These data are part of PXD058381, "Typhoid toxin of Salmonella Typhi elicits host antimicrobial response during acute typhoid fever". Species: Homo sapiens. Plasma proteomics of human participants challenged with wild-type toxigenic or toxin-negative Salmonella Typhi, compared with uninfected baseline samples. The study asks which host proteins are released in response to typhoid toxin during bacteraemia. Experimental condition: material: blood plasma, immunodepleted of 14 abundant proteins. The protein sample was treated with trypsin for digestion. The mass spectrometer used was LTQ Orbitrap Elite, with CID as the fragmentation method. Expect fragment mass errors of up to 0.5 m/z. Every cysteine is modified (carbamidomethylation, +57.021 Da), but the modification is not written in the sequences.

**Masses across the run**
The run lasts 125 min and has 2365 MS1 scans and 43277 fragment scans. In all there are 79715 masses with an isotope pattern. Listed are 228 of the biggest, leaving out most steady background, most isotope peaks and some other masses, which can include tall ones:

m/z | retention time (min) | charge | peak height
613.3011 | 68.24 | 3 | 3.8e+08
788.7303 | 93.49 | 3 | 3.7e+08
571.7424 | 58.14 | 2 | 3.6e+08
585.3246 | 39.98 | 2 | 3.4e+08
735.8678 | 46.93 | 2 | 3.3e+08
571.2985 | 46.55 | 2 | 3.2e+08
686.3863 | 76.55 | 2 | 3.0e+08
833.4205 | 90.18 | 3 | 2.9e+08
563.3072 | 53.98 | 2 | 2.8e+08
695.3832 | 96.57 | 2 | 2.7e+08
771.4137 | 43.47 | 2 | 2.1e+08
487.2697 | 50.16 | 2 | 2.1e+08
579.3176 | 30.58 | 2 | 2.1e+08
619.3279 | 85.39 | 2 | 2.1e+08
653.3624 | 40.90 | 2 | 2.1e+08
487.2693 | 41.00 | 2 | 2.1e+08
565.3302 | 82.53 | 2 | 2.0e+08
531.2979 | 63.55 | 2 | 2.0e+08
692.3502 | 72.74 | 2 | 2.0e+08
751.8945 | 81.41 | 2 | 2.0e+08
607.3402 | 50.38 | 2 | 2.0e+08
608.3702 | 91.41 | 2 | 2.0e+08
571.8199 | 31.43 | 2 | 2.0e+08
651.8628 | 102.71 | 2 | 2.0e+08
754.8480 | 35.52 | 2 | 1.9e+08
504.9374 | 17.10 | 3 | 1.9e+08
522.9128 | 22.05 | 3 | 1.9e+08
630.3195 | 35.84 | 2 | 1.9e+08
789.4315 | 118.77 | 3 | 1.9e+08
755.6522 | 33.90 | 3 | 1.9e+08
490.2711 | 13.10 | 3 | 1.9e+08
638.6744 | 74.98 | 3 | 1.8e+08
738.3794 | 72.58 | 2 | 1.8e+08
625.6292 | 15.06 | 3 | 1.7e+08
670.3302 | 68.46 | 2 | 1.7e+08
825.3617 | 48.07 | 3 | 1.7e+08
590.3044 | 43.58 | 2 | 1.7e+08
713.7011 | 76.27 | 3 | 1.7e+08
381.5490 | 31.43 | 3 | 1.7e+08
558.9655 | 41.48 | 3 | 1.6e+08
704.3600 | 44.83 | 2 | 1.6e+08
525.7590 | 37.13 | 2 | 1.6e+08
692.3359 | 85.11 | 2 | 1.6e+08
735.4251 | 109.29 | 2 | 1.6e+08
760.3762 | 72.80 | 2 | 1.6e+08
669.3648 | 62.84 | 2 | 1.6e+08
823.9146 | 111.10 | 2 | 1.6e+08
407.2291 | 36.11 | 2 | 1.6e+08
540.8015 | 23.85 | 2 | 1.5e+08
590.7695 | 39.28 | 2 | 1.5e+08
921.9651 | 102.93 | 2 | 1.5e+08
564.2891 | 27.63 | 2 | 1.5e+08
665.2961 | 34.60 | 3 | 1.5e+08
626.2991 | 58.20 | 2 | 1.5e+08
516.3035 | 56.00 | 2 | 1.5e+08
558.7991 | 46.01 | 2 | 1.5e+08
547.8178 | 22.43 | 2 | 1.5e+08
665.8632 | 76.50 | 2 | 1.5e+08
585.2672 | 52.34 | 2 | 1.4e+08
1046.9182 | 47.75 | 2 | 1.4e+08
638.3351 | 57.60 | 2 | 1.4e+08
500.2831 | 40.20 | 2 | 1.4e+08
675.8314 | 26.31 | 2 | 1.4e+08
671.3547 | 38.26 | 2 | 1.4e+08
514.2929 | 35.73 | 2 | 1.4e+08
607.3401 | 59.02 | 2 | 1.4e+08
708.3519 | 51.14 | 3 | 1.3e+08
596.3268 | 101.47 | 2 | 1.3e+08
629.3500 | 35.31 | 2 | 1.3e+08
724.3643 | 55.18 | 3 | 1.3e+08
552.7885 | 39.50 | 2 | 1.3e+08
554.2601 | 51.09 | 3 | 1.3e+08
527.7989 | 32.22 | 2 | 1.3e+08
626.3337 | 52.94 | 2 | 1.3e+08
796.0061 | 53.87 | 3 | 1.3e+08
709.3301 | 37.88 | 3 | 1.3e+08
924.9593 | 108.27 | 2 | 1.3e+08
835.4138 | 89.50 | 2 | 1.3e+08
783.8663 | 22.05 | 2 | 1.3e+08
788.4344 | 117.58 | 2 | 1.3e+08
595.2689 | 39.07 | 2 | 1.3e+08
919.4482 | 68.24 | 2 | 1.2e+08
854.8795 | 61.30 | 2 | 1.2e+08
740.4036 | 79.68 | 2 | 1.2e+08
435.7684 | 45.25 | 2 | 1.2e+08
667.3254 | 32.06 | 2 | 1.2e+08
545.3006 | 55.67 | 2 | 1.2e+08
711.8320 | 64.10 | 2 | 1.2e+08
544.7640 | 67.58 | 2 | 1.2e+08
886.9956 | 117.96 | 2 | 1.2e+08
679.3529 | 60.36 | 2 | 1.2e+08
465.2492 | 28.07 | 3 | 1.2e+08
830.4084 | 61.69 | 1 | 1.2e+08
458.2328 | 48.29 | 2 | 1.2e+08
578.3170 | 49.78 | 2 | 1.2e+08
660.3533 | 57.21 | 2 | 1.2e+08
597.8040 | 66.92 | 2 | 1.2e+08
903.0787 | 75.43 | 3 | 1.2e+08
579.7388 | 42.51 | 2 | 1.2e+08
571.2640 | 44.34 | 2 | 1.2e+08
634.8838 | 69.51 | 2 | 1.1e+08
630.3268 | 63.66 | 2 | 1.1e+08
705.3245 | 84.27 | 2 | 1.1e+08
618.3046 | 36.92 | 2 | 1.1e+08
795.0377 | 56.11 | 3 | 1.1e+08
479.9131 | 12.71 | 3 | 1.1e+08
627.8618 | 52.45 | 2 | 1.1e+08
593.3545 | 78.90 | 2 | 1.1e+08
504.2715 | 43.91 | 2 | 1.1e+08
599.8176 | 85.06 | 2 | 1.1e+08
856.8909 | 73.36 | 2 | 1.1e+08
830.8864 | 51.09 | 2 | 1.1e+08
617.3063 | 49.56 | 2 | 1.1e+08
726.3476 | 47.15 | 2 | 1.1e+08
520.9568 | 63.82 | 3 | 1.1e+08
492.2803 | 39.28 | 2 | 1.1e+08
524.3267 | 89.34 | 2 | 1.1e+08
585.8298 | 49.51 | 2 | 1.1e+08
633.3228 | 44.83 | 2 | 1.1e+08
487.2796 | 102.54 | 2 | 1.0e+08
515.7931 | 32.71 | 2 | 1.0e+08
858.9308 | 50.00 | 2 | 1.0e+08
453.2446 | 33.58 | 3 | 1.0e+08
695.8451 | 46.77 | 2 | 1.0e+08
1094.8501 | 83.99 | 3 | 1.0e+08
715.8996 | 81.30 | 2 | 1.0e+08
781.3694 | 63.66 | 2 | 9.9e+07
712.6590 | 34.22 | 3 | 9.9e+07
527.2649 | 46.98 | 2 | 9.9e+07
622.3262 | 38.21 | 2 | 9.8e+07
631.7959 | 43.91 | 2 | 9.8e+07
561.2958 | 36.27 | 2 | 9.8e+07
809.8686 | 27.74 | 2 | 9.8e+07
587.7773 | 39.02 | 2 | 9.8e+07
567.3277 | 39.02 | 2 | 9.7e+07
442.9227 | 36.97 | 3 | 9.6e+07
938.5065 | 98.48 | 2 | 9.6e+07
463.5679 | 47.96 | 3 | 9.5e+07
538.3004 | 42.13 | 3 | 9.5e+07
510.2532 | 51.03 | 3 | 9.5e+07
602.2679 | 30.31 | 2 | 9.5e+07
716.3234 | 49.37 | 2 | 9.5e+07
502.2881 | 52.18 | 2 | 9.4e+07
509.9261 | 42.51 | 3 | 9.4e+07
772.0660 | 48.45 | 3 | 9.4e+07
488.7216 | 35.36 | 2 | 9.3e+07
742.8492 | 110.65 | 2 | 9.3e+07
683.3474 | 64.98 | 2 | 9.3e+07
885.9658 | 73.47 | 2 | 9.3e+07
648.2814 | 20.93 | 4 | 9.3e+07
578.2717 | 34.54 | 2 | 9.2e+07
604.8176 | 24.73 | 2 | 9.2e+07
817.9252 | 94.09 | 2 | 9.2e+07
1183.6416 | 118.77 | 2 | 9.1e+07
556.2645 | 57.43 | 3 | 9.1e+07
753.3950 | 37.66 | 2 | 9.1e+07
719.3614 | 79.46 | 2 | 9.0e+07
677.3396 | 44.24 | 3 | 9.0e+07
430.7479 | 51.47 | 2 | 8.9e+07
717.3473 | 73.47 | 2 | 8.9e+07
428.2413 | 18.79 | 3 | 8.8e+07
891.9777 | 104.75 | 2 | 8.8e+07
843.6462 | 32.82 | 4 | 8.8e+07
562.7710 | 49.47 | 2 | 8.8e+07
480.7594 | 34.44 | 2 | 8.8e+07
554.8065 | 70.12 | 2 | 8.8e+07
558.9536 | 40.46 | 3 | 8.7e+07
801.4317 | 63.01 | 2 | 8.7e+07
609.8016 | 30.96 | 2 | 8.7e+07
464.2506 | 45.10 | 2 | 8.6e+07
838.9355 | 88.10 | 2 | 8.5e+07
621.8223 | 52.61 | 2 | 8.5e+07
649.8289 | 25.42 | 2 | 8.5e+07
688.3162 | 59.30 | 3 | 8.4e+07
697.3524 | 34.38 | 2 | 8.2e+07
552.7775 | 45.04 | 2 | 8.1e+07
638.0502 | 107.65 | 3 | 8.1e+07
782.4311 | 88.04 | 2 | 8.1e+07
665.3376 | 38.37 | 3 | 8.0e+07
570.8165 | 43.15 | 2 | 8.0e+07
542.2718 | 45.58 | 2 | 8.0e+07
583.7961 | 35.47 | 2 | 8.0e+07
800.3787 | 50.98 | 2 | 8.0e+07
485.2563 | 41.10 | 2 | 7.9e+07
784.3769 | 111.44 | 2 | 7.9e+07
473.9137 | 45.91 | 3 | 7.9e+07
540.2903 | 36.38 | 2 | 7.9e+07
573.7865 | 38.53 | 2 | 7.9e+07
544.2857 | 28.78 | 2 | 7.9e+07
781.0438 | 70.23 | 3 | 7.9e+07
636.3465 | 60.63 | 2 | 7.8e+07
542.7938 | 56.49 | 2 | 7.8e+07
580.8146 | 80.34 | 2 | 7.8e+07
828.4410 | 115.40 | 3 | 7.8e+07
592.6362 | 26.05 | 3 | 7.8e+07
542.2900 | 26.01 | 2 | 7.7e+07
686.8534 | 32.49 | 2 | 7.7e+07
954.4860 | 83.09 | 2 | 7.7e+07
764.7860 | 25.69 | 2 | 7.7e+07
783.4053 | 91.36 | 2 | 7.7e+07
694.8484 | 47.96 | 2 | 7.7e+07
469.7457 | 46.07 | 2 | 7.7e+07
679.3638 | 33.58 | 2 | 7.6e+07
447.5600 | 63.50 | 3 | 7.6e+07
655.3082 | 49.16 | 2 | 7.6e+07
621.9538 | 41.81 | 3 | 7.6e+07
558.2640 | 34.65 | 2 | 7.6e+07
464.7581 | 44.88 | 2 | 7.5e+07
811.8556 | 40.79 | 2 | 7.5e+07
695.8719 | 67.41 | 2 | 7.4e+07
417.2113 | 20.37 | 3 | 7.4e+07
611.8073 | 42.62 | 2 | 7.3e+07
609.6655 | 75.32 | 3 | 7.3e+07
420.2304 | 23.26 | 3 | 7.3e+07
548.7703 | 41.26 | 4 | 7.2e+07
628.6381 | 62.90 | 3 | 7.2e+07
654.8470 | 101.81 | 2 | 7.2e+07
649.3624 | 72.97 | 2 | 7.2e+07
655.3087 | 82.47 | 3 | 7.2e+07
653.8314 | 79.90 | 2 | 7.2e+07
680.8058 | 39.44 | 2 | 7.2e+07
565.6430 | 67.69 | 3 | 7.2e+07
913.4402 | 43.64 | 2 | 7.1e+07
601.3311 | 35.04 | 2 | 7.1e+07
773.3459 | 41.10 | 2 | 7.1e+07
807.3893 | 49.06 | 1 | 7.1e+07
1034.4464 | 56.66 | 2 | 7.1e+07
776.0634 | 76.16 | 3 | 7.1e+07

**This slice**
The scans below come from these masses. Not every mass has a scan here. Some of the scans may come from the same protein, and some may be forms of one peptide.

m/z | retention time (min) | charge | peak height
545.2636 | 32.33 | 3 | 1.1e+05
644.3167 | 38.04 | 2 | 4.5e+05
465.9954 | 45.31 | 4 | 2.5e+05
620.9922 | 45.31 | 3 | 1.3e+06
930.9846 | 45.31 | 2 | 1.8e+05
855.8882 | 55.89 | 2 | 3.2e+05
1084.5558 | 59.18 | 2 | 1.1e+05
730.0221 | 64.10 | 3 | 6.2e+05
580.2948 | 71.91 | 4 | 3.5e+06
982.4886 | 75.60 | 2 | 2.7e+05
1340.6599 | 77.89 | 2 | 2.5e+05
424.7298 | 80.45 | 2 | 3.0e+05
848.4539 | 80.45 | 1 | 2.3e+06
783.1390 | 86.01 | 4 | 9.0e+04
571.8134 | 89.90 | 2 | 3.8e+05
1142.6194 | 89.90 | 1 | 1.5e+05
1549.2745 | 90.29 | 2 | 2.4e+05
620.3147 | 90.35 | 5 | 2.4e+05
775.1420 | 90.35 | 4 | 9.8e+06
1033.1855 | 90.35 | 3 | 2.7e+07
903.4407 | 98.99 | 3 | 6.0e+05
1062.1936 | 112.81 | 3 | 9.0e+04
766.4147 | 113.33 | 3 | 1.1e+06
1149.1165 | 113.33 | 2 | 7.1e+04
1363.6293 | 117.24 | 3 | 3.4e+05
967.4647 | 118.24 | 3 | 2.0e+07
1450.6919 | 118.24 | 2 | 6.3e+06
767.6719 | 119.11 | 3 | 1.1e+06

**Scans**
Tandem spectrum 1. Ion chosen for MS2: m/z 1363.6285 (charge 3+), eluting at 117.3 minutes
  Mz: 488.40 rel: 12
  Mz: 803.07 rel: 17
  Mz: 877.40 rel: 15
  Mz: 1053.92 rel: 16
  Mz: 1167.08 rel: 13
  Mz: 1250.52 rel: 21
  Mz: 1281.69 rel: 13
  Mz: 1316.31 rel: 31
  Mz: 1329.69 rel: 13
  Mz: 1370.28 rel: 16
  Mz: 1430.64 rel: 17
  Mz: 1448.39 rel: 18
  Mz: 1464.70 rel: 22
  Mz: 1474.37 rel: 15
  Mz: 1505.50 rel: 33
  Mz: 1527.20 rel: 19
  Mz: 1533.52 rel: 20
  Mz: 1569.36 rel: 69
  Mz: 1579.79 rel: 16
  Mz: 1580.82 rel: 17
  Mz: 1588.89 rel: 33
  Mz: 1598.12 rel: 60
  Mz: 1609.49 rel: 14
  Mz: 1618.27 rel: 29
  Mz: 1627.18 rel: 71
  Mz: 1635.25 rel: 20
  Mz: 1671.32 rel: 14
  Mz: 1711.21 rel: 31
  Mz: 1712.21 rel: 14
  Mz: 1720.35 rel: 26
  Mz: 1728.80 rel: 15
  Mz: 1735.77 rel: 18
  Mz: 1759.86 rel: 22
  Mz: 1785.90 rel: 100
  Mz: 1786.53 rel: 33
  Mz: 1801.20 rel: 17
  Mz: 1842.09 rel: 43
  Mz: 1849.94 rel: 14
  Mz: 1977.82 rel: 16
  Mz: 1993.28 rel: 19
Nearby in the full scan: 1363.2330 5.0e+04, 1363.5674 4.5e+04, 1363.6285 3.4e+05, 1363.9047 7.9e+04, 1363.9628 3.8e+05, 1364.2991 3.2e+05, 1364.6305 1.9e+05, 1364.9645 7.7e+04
Fragment matches: 488.40 y4, 877.40 y7, 1250.52 y21-H2O 2+, 1316.31 y22 2+, 1430.64 a13, 1448.39 b26-H2O 2+, 1464.70 y12, 1505.50 y25 2+, 1569.36 y27 2+, 1579.79 y13, 1580.82 y13 isotope, 1598.12 b28-H2O 2+ or b28-NH3 2+, 1618.27 y28-H2O 2+, 1627.18 y28 2+, 1671.32 b29 2+, 1735.77 b30 2+, 1785.90 y31 2+, 1801.20 b31 2+, 1842.09 y32 2+, 1849.94 b32 2+
Likeliest peptide: EYLIM[+15.9949]GLDGATYDLEGHPQ[+0.9840]YLLDSNSWIEEMPSER
Match confidence: low, 55%
Other possibilities: EYLIM[+15.9949]GLDGATYDLEGHPQYLLDSN[+0.9840]SWIEEMPSER - very low, 20%
Protein: Complement C4-B (C4B, P0C0L5) (or a close relative), if the peptide is right

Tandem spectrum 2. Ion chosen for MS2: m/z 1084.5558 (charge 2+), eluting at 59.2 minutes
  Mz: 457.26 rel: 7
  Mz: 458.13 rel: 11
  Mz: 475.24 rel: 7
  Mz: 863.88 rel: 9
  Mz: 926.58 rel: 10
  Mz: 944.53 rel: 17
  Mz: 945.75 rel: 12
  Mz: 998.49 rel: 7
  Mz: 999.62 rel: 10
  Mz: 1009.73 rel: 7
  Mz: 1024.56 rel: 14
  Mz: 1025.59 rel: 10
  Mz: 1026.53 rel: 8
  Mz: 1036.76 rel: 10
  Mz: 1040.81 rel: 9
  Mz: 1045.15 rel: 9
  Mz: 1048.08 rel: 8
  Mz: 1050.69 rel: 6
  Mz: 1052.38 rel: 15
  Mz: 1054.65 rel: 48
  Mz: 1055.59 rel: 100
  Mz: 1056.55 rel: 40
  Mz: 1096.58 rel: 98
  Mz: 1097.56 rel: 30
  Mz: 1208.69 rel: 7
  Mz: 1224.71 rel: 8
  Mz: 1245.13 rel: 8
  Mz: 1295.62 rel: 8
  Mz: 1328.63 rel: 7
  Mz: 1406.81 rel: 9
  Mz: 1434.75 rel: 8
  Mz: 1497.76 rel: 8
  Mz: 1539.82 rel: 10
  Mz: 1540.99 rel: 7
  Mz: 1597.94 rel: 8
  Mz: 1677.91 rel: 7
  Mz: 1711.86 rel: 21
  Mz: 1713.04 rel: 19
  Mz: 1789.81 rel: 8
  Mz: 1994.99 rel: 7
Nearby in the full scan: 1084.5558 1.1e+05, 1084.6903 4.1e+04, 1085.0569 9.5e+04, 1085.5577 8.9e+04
Fragment matches: 457.26 y4, 475.24 b4-NH3, 926.58 y8-H2O, 944.53 y8, 1055.59 y9-NH3, 1056.55 y9-NH3 isotope, 1096.58 b9, 1097.56 b9 isotope, 1224.71 b10, 1406.81 a12, 1434.75 b12, 1597.94 b13, 1711.86 b14, 1713.04 b14 isotope, 1789.81 y15
Likeliest peptide: [+27.9949]-RGHLFLQTDQPIYNPGQR
Match confidence: very low, 30%
Protein: Complement C4-B (C4B, P0C0L5) (or a close relative), if the peptide is right

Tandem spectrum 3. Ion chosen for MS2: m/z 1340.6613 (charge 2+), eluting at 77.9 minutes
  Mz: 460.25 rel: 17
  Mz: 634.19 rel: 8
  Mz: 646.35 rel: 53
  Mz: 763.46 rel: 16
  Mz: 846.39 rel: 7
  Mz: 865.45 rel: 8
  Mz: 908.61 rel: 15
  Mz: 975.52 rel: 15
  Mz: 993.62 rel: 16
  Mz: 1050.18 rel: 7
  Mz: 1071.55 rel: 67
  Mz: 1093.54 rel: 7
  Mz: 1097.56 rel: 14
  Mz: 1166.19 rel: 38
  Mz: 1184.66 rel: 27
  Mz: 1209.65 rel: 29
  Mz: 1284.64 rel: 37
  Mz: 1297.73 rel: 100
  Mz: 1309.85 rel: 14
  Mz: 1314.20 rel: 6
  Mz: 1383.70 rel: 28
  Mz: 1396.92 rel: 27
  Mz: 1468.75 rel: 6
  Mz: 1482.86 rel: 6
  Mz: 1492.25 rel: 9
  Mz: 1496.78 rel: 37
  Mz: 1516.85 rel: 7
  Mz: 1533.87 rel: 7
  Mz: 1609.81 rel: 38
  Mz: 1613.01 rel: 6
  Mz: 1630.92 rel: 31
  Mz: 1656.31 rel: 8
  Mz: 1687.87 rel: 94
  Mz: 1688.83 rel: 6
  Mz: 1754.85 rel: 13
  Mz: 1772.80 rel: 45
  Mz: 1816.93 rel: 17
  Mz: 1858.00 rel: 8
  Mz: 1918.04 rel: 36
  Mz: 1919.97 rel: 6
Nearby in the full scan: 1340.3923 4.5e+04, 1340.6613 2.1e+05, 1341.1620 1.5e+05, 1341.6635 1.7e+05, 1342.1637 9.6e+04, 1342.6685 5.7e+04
Fragment matches: 460.25 y4, 634.19 b5, 646.35 y6, 763.46 b6, 846.39 b7-H2O, 908.61 y8, 975.52 b8-H2O, 993.62 b8, 1071.55 y9, 1097.56 y19 2+, 1166.19 y20 2+, 1184.66 y10, 1209.65 y21 2+, 1284.64 b11, 1297.73 y11, 1383.70 b12, 1396.92 y12, 1468.75 a13, 1496.78 b13, 1516.85 y13-NH3, 1533.87 y13, 1609.81 b14, 1613.01 y14-H2O, 1630.92 y14, 1687.87 y15, 1688.83 y15 isotope, 1754.85 b15-H2O, 1772.80 b15, 1816.93 y16, 1918.04 y17, 1919.97 b16
Likeliest peptide: YVSHFETEGPHVLLYFDSVPTSR
Match confidence: high, 99%
Protein: Complement C4-B (C4B, P0C0L5) (or a close relative)

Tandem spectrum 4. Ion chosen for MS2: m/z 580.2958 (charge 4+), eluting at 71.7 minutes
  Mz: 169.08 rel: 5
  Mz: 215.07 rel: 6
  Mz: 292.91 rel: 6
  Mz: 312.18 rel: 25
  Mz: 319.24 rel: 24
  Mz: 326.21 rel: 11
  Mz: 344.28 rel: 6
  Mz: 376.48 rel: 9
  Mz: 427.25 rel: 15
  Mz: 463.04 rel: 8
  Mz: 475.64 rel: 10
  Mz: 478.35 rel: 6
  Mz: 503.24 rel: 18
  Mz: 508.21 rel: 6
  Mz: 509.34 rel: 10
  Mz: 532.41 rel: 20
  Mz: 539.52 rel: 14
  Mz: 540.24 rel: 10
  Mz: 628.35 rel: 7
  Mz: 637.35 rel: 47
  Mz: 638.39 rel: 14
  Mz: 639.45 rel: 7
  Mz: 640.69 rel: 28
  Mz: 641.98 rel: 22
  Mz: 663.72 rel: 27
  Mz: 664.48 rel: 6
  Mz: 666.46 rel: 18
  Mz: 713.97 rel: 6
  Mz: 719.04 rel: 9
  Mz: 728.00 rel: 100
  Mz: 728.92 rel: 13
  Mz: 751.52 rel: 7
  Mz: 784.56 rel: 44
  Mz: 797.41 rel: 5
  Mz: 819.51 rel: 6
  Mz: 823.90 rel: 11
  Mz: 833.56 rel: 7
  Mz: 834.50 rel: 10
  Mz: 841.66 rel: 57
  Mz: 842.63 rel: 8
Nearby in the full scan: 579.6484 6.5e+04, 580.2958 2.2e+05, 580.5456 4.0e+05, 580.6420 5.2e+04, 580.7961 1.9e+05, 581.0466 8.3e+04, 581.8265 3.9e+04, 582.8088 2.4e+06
Fragment matches: 215.07 b2, 312.18 y2, 319.24 y5 2+, 376.48 y6 2+, 427.25 y3, 475.64 b8 2+, 508.21 a5, 532.41 b9 2+, 540.24 y4, 628.35 y10 2+, 637.35 y5, 638.39 y5 isotope, 640.69 y15 3+, 719.04 b12-H2O 2+, 728.00 b12 2+, 751.52 y6, 784.56 b13 2+, 841.66 b14 2+
Likeliest peptide: [+27.9949]-EGAIHREELVYELNPLDHR
Match confidence: medium, 65%
Protein: Complement C4-B (C4B, P0C0L5) (or a close relative), if the peptide is right

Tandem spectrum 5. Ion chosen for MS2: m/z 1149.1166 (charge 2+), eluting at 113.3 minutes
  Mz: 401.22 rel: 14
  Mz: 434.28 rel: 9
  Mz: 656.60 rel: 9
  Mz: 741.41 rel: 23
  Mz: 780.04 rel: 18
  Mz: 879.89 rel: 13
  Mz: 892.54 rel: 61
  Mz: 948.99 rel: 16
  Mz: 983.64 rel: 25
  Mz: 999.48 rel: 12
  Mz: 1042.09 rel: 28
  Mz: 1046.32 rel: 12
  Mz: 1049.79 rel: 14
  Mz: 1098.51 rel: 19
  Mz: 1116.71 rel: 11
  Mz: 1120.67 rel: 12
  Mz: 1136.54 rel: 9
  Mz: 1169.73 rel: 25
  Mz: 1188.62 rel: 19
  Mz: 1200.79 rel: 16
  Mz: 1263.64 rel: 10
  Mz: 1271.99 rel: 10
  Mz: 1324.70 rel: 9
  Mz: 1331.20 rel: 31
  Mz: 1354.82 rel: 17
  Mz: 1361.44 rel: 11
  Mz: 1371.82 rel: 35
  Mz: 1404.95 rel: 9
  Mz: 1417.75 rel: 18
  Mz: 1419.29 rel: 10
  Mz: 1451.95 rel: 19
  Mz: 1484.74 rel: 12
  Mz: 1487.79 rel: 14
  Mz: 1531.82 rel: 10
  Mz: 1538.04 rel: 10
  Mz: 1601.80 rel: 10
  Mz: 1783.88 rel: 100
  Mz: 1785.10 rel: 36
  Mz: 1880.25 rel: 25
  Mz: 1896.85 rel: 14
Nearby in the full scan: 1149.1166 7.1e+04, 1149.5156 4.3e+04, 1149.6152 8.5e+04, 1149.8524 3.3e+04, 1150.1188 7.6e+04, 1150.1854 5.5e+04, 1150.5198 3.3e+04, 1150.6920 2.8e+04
Fragment matches: 401.22 b3, 434.28 y4, 741.41 y7, 892.54 y16 2+, 948.99 y17 2+, 983.64 y9, 999.48 a9, 1042.09 y18 2+, 1098.51 y19 2+, 1169.73 y10, 1354.82 y12-NH3, 1371.82 y12, 1484.74 y13, 1783.88 y16, 1896.85 y17
Likeliest peptide: TLWLPDSLTTWEIHGLSLSK
Match confidence: high, 99%
Protein: Complement C4-B (C4B, P0C0L5) (or a close relative)

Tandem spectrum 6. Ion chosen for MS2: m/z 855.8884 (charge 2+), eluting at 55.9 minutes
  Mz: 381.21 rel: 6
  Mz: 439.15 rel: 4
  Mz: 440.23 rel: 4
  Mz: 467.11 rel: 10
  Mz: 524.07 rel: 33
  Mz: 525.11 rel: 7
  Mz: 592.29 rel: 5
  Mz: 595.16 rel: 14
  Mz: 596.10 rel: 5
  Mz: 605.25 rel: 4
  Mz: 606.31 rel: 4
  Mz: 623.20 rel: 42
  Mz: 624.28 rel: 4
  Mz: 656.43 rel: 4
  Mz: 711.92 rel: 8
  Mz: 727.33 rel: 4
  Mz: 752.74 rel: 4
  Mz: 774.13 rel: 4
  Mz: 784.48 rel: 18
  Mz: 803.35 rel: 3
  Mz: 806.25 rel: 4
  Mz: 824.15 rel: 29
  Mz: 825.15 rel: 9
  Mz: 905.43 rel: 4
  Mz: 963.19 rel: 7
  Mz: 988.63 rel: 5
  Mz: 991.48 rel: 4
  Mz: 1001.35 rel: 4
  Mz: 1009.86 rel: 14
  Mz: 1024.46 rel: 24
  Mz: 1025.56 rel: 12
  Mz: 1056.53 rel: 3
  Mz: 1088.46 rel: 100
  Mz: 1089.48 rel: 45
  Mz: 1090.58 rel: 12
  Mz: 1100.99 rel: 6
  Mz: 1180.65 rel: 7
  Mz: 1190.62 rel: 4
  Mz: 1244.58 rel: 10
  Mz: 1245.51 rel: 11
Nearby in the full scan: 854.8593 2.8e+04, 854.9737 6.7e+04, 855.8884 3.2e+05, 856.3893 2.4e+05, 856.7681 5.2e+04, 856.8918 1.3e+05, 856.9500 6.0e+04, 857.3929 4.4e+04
Fragment matches: 439.15 a3, 467.11 b3, 524.07 b4, 525.11 b4 isotope, 592.29 y6, 595.16 a5, 605.25 b5-H2O, 623.20 b5, 624.28 b5 isotope, 784.48 y15 2+, 806.25 y8, 905.43 b8, 991.48 y10, 1088.46 y11, 1089.48 y11 isotope, 1190.62 b11, 1244.58 y13
Likeliest peptide: [+27.9949]-DWHGVPGQVDAAM[+15.9949]AGR
Match confidence: fairly high, 85%
Protein: Vitronectin (VTN, P04004)

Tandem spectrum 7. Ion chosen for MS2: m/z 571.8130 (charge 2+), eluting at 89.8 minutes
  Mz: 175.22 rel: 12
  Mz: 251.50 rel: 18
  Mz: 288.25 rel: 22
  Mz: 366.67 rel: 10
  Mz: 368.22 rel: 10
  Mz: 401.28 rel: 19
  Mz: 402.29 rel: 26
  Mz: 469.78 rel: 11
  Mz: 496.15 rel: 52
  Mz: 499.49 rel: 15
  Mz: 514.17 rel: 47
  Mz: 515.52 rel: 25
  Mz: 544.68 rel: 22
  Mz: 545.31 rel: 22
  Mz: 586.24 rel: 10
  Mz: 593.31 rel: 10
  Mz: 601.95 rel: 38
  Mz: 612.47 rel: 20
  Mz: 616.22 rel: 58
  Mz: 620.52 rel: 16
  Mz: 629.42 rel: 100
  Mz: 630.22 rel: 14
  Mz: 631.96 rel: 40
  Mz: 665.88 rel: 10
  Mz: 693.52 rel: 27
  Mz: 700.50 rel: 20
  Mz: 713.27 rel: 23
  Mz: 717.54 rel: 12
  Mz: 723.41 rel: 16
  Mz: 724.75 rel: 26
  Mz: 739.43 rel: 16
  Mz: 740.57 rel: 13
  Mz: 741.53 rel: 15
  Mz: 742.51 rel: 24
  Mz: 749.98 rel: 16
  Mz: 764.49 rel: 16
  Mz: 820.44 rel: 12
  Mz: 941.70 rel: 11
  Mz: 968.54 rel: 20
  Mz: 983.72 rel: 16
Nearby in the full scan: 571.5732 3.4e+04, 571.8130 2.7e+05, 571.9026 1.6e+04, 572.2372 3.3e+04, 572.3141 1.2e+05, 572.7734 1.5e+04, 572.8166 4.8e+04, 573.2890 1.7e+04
Fragment matches: 175.22 y1, 288.25 y2, 401.28 b4, 402.29 y3, 514.17 b5, 629.42 y5, 723.41 b7-H2O, 741.53 b7, 742.51 y6, 968.54 b9
Likeliest peptide: [+27.9949]-VGDTLNLNLR
Match confidence: fairly high, 90%
Protein: Complement C4-B (C4B, P0C0L5) (or a close relative)

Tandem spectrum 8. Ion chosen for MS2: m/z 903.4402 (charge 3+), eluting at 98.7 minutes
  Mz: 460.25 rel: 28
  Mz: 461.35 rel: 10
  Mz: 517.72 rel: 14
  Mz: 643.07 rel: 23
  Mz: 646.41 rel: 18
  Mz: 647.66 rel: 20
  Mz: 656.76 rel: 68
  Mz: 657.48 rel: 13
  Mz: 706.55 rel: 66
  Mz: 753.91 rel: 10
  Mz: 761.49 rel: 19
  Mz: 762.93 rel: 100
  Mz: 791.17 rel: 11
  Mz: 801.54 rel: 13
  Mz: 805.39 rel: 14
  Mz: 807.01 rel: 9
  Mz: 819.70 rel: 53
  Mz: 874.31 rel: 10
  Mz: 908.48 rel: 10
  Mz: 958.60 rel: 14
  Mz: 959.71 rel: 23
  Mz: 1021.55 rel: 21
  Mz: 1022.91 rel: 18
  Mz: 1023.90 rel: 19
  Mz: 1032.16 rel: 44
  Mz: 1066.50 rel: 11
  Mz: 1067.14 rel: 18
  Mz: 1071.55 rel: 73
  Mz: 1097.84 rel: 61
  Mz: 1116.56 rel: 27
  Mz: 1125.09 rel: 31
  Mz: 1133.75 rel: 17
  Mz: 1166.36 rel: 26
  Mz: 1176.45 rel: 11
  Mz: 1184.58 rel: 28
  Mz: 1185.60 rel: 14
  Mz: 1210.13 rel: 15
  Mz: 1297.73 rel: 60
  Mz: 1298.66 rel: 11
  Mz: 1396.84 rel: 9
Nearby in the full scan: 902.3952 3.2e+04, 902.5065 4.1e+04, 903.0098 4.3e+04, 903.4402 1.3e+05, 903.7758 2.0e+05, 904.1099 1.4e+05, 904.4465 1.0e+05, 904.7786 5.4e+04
Compared with scan 3, this peptide measures about 27.99 Da heavier. Shared peaks include that scan's y6, y8, y9, y10, y11, y12, y19 2+ and y20 2+. Moved by the same mass: scan 3's b8 to 1021.55.
Fragment matches: 460.25 y4, 461.35 y4 isotope, 646.41 y6, 656.76 b11 2+, 706.55 b12 2+, 753.91 b13-H2O 2+, 761.49 y7, 762.93 b13 2+, 807.01 y21 3+ or y14-H2O 2+, 819.70 b14 2+, 874.31 b7-H2O, 908.48 y8, 959.71 y17 2+, 1021.55 b8, 1032.16 b17 2+, 1066.50 b18-H2O 2+, 1071.55 y9, 1097.84 y19 2+, 1125.09 b19 2+, 1166.36 y20 2+, 1184.58 y10, 1185.60 y10 isotope, 1297.73 y11, 1298.66 y11 isotope, 1396.84 y12
Likeliest peptide: [+27.9949]-YVSHFETEGPHVLLYFDSVPTSR
Match confidence: medium, 65%
Other possibilities: YVS[+27.9949]HFETEGPHVLLYFDSVPTSR - very low, 15%
Protein: Complement C4-B (C4B, P0C0L5) (or a close relative), if the peptide is right

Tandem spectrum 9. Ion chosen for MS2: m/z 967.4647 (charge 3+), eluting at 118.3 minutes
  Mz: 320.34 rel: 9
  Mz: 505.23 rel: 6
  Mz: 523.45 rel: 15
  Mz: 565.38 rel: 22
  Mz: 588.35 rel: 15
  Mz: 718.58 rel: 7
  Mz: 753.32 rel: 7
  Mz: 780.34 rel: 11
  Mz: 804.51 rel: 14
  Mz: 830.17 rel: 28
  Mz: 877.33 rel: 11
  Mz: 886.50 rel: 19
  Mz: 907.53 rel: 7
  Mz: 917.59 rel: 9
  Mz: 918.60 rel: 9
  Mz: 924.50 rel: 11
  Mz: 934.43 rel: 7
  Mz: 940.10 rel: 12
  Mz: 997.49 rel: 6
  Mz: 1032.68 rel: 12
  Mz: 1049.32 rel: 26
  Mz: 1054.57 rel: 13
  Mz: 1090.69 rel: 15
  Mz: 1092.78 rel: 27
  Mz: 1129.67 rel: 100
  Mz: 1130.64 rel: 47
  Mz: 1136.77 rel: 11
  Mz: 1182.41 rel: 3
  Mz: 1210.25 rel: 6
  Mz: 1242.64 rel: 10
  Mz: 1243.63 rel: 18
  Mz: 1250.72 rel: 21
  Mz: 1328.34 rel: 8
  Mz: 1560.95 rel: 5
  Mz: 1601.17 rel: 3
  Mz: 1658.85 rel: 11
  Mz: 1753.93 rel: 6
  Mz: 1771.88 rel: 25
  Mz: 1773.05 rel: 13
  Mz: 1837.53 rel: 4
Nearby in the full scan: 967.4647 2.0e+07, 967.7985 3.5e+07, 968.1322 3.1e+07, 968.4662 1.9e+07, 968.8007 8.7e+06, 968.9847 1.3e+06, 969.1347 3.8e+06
Fragment matches: 505.23 b4-H2O, 523.45 b4, 565.38 y10 2+, 588.35 y5, 780.34 b13 2+, 804.51 y7, 830.17 b14 2+, 886.50 b15 2+, 907.53 b8, 917.59 y8, 997.49 y17 2+, 1032.68 y9, 1049.32 b18 2+, 1054.57 b9, 1092.78 b19 2+, 1129.67 y10, 1130.64 y10 isotope, 1242.64 y11, 1658.85 b14, 1753.93 b15-H2O, 1771.88 b15, 1773.05 b15 isotope
Likeliest peptide: EVYMPSSIFQDDFVIPDISEPGTWK
Match confidence: fairly high, 90%
Protein: Complement C4-B (C4B, P0C0L5) (or a close relative)

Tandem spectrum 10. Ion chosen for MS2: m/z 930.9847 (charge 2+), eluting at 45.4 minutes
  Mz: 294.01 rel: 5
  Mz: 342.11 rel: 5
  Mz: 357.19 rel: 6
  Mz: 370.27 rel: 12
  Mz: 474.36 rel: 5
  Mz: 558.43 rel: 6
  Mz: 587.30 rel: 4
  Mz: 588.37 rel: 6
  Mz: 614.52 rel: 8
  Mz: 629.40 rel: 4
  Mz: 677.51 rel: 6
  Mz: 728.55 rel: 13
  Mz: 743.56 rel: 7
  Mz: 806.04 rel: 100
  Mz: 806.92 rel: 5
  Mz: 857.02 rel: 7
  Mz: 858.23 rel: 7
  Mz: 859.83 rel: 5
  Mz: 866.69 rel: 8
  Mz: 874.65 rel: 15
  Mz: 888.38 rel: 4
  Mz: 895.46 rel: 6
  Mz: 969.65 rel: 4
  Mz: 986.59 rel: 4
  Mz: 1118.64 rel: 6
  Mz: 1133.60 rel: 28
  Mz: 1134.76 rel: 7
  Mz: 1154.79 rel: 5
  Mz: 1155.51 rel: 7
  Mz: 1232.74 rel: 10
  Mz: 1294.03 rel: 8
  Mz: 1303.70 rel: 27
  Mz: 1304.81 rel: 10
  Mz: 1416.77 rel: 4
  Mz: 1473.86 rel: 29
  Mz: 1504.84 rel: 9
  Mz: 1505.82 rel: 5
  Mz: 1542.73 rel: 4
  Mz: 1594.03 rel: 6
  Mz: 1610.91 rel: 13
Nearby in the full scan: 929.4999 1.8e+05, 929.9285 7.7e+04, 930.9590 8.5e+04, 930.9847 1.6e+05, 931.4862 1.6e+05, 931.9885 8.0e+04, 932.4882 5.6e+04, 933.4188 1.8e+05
Fragment matches: 370.27 b3-H2O, 558.43 b5, 614.52 y6, 629.40 b6, 728.55 b7, 743.56 y7, 806.04 y15 2+, 874.65 y16 2+, 969.65 y9-NH3, 1118.64 b10, 1133.60 y10, 1134.76 y10 isotope, 1232.74 y11, 1303.70 y12, 1416.77 y13, 1473.86 y14, 1504.84 b14, 1505.82 b14 isotope, 1594.03 y15-NH3, 1610.91 y15
Likeliest peptide: LHHGLAVFQDEGAEPLK
Match confidence: high, 99%
Protein: Complement C4-B (C4B, P0C0L5) (or a close relative)

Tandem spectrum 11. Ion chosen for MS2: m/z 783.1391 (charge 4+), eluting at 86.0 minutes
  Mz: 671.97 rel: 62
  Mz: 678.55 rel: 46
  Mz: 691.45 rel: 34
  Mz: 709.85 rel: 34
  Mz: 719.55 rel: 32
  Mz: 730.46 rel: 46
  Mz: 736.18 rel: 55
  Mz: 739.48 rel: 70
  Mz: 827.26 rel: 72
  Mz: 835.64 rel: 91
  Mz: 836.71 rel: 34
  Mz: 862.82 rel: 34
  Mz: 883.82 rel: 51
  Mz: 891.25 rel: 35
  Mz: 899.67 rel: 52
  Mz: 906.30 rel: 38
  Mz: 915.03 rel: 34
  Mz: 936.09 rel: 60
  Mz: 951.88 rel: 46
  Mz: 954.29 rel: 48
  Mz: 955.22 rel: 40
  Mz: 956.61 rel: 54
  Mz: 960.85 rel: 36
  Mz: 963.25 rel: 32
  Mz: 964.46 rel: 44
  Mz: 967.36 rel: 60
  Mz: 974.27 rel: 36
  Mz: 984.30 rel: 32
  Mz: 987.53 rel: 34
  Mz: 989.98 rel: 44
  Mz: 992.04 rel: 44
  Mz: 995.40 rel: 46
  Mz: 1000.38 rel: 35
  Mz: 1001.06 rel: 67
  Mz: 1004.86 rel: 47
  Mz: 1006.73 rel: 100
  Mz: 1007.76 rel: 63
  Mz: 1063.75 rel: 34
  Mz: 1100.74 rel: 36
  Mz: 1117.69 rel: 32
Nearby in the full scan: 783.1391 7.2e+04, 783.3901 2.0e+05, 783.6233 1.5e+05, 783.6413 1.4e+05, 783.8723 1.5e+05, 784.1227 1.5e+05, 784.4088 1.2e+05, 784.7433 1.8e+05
Fragment matches: 736.18 y13 2+, 835.64 y15 2+, 891.25 b7, 899.67 y16 2+, 1063.75 y19 2+, 1117.69 b9
Likeliest peptide: LQETSNW[+31.9898]LLSQQQADGSFQDLSPVIHR
Match confidence: very low, 35%
Protein: Complement C4-B (C4B, P0C0L5), if the peptide is right

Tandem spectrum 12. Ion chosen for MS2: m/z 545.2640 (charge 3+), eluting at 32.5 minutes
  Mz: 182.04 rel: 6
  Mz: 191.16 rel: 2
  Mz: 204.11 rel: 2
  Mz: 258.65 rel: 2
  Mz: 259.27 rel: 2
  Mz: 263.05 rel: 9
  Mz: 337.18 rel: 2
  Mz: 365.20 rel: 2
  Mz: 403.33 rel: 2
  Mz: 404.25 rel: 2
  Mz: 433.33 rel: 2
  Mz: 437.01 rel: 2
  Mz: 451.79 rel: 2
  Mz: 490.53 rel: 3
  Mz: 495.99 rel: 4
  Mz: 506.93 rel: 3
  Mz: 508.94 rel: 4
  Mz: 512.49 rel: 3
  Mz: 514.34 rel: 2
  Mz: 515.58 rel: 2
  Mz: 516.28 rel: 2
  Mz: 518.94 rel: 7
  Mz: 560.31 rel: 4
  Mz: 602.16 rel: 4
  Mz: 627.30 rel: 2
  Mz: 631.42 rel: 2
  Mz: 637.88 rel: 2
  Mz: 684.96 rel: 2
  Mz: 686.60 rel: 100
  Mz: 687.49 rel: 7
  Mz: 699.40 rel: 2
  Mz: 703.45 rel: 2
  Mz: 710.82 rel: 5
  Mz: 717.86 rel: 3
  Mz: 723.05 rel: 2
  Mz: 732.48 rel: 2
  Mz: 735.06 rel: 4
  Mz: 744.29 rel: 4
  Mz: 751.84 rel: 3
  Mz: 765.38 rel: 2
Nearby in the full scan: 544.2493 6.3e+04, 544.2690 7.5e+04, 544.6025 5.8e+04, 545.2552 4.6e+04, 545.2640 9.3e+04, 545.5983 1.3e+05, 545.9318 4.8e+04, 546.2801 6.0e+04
Fragment matches: 263.05 b2, 403.33 y3, 437.01 y7 2+, 631.42 y5, 637.88 y11 2+, 686.60 y12 2+
Likeliest peptide: DM[+15.9949]PASEDLQDLQKK
Match confidence: high, 99%
Protein: Selenoprotein P (SELENOP, P49908)

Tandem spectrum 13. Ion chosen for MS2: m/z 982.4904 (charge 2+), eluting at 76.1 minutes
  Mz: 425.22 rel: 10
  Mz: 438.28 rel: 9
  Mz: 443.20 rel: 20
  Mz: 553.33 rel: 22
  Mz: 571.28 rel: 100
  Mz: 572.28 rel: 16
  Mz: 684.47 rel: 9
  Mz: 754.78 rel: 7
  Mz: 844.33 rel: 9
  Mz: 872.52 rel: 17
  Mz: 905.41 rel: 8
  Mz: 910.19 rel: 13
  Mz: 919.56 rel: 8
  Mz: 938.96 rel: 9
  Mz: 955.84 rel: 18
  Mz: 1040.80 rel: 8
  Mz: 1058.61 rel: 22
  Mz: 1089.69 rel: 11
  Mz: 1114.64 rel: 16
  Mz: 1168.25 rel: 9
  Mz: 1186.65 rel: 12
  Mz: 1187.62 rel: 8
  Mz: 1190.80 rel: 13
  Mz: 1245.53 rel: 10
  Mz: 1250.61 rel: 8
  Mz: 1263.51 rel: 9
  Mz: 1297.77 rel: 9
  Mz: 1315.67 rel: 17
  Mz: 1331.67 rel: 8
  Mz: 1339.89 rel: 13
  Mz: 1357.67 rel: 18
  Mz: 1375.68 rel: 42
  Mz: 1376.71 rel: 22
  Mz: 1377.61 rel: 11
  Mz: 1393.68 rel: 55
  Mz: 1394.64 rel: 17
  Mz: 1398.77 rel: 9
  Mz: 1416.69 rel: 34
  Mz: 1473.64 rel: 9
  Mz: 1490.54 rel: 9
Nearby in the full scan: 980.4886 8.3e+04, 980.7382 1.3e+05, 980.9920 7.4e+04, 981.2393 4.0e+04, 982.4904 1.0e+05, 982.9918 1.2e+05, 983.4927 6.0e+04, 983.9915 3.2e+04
Fragment matches: 553.33 y5-H2O, 571.28 y5, 572.28 y5 isotope, 684.47 y6, 872.52 y8, 1058.61 y9, 1186.65 y10, 1187.62 y10 isotope, 1263.51 b10-NH3, 1315.67 y11, 1375.68 b11-H2O, 1376.71 b11-H2O isotope, 1393.68 b11, 1394.64 b11 isotope, 1398.77 y12-H2O, 1416.69 y12, 1473.64 b12-NH3
Likeliest peptide: [+27.9949]-YLDKTEQWSTLPPETK
Match confidence: low, 45%
Other possibilities: YLDK[+27.9949]TEQWSTLPPETK - low, 45%
Protein: Complement C4-B (C4B, P0C0L5) (or a close relative)

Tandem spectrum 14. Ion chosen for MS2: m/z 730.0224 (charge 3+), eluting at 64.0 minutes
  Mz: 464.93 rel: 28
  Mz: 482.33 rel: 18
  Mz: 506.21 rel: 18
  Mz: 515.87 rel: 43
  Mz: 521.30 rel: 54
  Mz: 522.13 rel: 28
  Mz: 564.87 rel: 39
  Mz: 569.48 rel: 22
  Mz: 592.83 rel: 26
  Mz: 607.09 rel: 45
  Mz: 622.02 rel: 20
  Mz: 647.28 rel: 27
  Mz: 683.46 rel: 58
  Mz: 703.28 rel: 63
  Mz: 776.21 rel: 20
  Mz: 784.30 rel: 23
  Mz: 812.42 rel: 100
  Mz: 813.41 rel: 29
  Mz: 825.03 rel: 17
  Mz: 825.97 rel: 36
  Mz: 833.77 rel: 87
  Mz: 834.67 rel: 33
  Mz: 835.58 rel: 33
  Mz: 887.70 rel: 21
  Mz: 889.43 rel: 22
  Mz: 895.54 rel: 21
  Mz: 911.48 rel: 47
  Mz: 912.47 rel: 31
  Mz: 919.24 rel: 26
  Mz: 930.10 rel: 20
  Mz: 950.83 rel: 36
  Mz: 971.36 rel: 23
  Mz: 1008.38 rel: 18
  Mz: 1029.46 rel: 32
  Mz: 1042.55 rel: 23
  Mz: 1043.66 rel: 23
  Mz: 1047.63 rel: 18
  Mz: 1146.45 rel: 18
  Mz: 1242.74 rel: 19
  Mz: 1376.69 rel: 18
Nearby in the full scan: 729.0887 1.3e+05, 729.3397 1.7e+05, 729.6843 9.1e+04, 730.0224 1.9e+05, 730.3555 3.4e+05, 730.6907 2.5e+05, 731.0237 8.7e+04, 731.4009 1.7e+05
Fragment matches: 482.33 y4, 564.87 b10-H2O 2+, 569.48 y5, 622.02 y11 2+, 683.46 y6, 812.42 y7, 813.41 y7 isotope, 911.48 y8, 912.47 y8 isotope, 950.83 b17 2+, 1029.46 b9-H2O, 1042.55 y9, 1047.63 b9, 1146.45 b10, 1242.74 y11, 1376.69 b12
Likeliest peptide: [+27.9949]-M[+15.9949]RPSTDTITVMVENSHGLR
Match confidence: medium, 65%
Other possibilities: M[+15.9949]RPS[+27.9949]TDTITVMVENSHGLR - very low, 10%
Protein: Complement C4-B (C4B, P0C0L5) (or a close relative), if the peptide is right

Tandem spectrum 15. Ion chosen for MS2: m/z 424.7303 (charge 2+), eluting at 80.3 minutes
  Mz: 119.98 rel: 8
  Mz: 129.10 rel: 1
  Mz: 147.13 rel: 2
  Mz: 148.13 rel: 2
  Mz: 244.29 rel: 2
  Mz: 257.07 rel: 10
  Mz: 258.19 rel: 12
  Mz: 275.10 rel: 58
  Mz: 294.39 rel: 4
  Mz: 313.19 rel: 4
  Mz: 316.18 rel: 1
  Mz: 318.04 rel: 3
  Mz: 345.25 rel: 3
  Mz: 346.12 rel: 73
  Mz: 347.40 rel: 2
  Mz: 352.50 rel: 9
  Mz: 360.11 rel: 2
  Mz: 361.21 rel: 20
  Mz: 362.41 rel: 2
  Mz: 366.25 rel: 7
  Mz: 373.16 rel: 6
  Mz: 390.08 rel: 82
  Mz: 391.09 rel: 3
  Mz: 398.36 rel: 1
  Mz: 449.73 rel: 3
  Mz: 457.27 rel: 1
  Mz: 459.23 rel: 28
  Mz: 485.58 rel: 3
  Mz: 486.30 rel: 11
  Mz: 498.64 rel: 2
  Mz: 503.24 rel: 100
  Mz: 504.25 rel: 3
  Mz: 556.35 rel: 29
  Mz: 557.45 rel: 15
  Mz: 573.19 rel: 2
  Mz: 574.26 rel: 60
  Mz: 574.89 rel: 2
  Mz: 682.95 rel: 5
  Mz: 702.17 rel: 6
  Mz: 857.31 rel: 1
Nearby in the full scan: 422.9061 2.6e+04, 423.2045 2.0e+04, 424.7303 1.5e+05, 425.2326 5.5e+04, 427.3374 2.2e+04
Fragment matches: 119.98 Imm-F, 129.10 y1-H2O, 147.13 y1, 257.07 b2-H2O or y2-H2O, 258.19 y2-NH3, 275.10 y2 or b2, 318.04 a3, 346.12 b3, 361.21 y6 2+, 373.16 y3-NH3, 390.08 y3, 391.09 y3 isotope, 459.23 b4, 486.30 y4-NH3, 503.24 y4, 504.25 y4 isotope, 556.35 y5-H2O or b5-H2O, 574.26 y5, 702.17 b6
Likeliest peptide: [+27.9949]-VFALDQK
Match confidence: fairly high, 90%
Protein: Complement C4-B (C4B, P0C0L5) (or a close relative)

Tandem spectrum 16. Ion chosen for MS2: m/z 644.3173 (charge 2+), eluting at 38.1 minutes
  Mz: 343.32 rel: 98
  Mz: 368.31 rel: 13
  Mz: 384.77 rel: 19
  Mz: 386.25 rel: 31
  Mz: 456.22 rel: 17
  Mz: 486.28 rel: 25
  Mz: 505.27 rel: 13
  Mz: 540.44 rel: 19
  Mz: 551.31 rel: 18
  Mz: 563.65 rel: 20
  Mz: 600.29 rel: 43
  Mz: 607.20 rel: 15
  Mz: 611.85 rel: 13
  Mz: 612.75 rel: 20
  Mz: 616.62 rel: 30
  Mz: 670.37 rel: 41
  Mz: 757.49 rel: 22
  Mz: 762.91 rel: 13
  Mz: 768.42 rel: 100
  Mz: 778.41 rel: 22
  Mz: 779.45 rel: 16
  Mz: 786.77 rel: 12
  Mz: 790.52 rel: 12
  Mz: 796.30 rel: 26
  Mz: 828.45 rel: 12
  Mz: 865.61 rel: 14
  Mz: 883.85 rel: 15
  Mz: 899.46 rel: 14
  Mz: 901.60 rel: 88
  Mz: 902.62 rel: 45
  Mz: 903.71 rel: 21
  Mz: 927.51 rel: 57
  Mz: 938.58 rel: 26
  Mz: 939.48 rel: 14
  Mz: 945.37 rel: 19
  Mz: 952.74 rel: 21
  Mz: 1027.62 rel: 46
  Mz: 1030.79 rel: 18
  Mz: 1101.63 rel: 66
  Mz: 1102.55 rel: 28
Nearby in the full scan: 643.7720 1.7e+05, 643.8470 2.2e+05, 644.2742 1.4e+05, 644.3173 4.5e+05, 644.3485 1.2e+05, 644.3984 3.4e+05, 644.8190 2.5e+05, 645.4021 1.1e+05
Fragment matches: 343.32 y3, 384.77 y8 2+, 456.22 y4, 600.29 y6, 768.42 y8, 945.37 b10, 1027.62 y11
Likeliest peptide: EMSGS[+27.9949]PASGIPVK
Match confidence: medium, 70%
Other possibilities: EMS[+27.9949]GSPASGIPVK - very low, 15%
Protein: Complement C4-B (C4B, P0C0L5) (or a close relative)

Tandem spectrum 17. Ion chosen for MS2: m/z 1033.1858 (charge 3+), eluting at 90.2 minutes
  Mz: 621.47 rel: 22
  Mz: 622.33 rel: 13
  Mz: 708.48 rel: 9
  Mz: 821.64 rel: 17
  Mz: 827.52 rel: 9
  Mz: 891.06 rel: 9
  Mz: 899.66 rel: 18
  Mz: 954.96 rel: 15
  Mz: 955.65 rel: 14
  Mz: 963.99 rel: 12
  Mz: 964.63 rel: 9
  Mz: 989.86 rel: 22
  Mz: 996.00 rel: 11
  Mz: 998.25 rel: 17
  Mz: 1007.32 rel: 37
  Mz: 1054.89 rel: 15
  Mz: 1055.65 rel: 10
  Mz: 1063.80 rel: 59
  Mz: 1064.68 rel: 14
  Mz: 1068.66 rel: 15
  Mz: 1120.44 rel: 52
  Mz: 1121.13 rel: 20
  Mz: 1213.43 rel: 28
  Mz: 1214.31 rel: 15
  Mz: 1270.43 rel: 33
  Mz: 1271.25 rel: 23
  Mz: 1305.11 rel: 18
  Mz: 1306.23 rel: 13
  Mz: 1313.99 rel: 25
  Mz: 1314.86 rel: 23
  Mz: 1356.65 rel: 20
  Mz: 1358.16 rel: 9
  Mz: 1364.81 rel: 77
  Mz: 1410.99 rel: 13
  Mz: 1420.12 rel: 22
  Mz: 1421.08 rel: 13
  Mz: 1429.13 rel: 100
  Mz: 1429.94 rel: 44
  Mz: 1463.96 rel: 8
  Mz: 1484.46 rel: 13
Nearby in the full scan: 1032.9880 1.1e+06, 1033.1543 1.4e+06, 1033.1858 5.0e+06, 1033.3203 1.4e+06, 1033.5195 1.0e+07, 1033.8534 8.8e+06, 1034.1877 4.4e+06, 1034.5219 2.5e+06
Fragment matches: 621.47 y5, 708.48 y6, 821.64 y7, 899.66 y16 2+, 998.25 y18-H2O 2+, 1007.32 y18 2+, 1063.80 y19 2+, 1068.66 b9-NH3, 1120.44 y20 2+, 1213.43 y21 2+, 1270.43 y22 2+, 1313.99 y23 2+, 1429.13 y25 2+
Likeliest peptide: LQETSNWLLSQQQADGSFQDLSPVIHR
Match confidence: fairly high, 90%
Protein: Complement C4-B (C4B, P0C0L5)

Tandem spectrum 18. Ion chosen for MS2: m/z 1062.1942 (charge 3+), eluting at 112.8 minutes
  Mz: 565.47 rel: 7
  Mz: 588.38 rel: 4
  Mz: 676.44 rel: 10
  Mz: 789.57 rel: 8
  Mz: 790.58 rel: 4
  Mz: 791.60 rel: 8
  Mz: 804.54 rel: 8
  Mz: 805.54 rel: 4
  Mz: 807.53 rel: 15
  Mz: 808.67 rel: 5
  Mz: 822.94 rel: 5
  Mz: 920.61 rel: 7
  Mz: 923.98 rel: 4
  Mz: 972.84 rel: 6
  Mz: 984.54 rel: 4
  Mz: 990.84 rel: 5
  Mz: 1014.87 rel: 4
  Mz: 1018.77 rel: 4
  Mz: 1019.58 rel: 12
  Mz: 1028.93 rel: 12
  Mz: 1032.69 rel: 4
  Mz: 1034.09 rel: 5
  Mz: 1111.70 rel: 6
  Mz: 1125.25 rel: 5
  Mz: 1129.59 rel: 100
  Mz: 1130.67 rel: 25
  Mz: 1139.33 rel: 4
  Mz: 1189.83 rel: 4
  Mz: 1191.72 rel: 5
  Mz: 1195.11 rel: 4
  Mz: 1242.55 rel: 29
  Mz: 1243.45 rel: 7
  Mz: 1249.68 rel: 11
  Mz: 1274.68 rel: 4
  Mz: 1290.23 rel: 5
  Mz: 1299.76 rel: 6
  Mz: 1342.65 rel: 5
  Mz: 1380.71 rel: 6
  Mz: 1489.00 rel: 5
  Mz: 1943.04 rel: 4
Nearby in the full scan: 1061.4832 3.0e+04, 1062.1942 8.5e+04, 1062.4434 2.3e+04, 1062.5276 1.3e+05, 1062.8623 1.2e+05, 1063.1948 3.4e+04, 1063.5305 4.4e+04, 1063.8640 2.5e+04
Fragment matches: 565.47 y10 2+, 588.38 y5, 676.44 b5, 789.57 b6-H2O, 790.58 b6-H2O isotope, 791.60 b13 2+, 804.54 y7, 805.54 y7 isotope, 807.53 b6, 808.67 b6 isotope, 923.98 y16 2+, 1019.58 b17-H2O 2+, 1028.93 b17 2+, 1032.69 y9, 1111.70 y10-H2O, 1129.59 y10, 1130.67 y10 isotope, 1189.83 y21 2+, 1191.72 b10, 1242.55 y11, 1243.45 y11 isotope, 1290.23 b22-H2O 2+, 1489.00 y13, 1943.04 b16
Likeliest peptide: [+27.9949]-KKEVYMPSSIFQDDFVIPDISEPGTWK
Match confidence: very low, 35%
Protein: Complement C4-B (C4B, P0C0L5) (or a close relative), if the peptide is right

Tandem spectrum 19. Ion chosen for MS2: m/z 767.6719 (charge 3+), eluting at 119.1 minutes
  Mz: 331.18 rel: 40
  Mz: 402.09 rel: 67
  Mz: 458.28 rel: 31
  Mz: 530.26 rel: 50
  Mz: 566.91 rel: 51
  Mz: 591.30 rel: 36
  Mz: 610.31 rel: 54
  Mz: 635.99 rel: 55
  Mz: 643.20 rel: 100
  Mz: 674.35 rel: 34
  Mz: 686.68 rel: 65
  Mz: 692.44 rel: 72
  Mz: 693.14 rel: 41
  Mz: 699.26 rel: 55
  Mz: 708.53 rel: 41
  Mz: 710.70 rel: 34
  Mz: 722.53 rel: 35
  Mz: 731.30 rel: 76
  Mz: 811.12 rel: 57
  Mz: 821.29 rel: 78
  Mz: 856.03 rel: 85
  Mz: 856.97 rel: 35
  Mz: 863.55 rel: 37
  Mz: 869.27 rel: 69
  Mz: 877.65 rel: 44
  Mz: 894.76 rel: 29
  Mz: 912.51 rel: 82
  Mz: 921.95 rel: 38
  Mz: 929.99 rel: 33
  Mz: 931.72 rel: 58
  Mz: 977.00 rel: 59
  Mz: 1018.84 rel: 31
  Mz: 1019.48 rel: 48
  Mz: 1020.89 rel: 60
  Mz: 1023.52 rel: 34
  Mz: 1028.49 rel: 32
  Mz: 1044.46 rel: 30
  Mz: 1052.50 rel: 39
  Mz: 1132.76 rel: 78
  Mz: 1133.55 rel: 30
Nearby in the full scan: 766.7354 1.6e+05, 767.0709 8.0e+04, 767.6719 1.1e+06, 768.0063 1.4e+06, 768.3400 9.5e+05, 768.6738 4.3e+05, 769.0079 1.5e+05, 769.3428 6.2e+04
Fragment matches: 331.18 b3, 402.09 b4, 530.26 b5, 566.91 b10 2+, 591.30 y5, 643.20 b6, 692.44 y6, 856.03 b15 2+, 912.51 y8, 1019.48 b9, 1028.49 b18 2+
Likeliest peptide: [+27.9949]-AACAQLNDFLQEYGTQGCQV
Match confidence: low, 40%
Protein: Complement C4-B (C4B, P0C0L5) (or a close relative), if the peptide is right

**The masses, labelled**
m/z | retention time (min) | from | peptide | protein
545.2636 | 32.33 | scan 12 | DM[+15.9949]PASEDLQDLQKK | SELENOP
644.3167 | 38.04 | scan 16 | EMSGS[+27.9949]PASGIPVK (site uncertain) | C4B (or a close relative)
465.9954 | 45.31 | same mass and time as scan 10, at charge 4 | LHHGLAVFQDEGAEPLK | C4B (or a close relative)
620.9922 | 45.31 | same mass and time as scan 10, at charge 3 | LHHGLAVFQDEGAEPLK | C4B (or a close relative)
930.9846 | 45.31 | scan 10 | LHHGLAVFQDEGAEPLK | C4B (or a close relative)
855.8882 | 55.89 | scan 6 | [+27.9949]-DWHGVPGQVDAAM[+15.9949]AGR | VTN
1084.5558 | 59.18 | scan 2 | [+27.9949]-RGHLFLQTDQPIYNPGQR (only a guess) | C4B (or a close relative), if the peptide is right
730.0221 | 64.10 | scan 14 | [+27.9949]-M[+15.9949]RPSTDTITVMVENSHGLR (uncertain) | C4B (or a close relative), if the peptide is right
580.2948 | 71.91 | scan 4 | [+27.9949]-EGAIHREELVYELNPLDHR (uncertain) | C4B (or a close relative), if the peptide is right
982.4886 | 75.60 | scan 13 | [+27.9949]-YLDKTEQWSTLPPETK (site uncertain) | C4B (or a close relative)
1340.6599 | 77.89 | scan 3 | YVSHFETEGPHVLLYFDSVPTSR | C4B (or a close relative)
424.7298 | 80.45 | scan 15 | [+27.9949]-VFALDQK | C4B (or a close relative)
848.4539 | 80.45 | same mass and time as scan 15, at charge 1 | [+27.9949]-VFALDQK | C4B (or a close relative)
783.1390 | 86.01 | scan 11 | LQETSNW[+31.9898]LLSQQQADGSFQDLSPVIHR (only a guess) | C4B, if the peptide is right
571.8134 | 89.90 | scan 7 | [+27.9949]-VGDTLNLNLR | C4B (or a close relative)
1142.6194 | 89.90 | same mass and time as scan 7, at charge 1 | [+27.9949]-VGDTLNLNLR | C4B (or a close relative)
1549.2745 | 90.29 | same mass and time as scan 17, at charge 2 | LQETSNWLLSQQQADGSFQDLSPVIHR | C4B
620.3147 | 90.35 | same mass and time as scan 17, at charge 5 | LQETSNWLLSQQQADGSFQDLSPVIHR | C4B
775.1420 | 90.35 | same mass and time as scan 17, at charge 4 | LQETSNWLLSQQQADGSFQDLSPVIHR | C4B
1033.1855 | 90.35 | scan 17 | LQETSNWLLSQQQADGSFQDLSPVIHR | C4B
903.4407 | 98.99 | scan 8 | [+27.9949]-YVSHFETEGPHVLLYFDSVPTSR (uncertain) | C4B (or a close relative), if the peptide is right
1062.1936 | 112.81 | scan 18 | [+27.9949]-KKEVYMPSSIFQDDFVIPDISEPGTWK (only a guess) | C4B (or a close relative), if the peptide is right
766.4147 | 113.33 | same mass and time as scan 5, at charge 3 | TLWLPDSLTTWEIHGLSLSK | C4B (or a close relative)
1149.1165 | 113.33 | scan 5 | TLWLPDSLTTWEIHGLSLSK | C4B (or a close relative)
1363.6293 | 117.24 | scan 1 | EYLIM[+15.9949]GLDGATYDLEGHPQ[+0.9840]YLLDSNSWIEEMPSER (uncertain) | C4B (or a close relative), if the peptide is right
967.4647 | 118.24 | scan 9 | EVYMPSSIFQDDFVIPDISEPGTWK | C4B (or a close relative)
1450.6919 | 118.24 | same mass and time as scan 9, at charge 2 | EVYMPSSIFQDDFVIPDISEPGTWK | C4B (or a close relative)
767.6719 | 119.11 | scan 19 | [+27.9949]-AACAQLNDFLQEYGTQGCQV (only a guess) | C4B (or a close relative), if the peptide is right

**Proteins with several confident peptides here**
- Scans 3, 5, 7, 9, 10, 13, 15, 16 and 17: 9 peptides of Complement C4-B (C4B, P0C0L5). These scans cover residues 160-166, 190-214, 392-404, 485-494, 796-815, 1027-1042, 1100-1126, 1149-1165 and 1511-1533 of its 1744 residues. 8 of the peptides could also come from a close relative. Scans 1, 2, 4, 8, 11, 14, 18 and 19 may belong here too.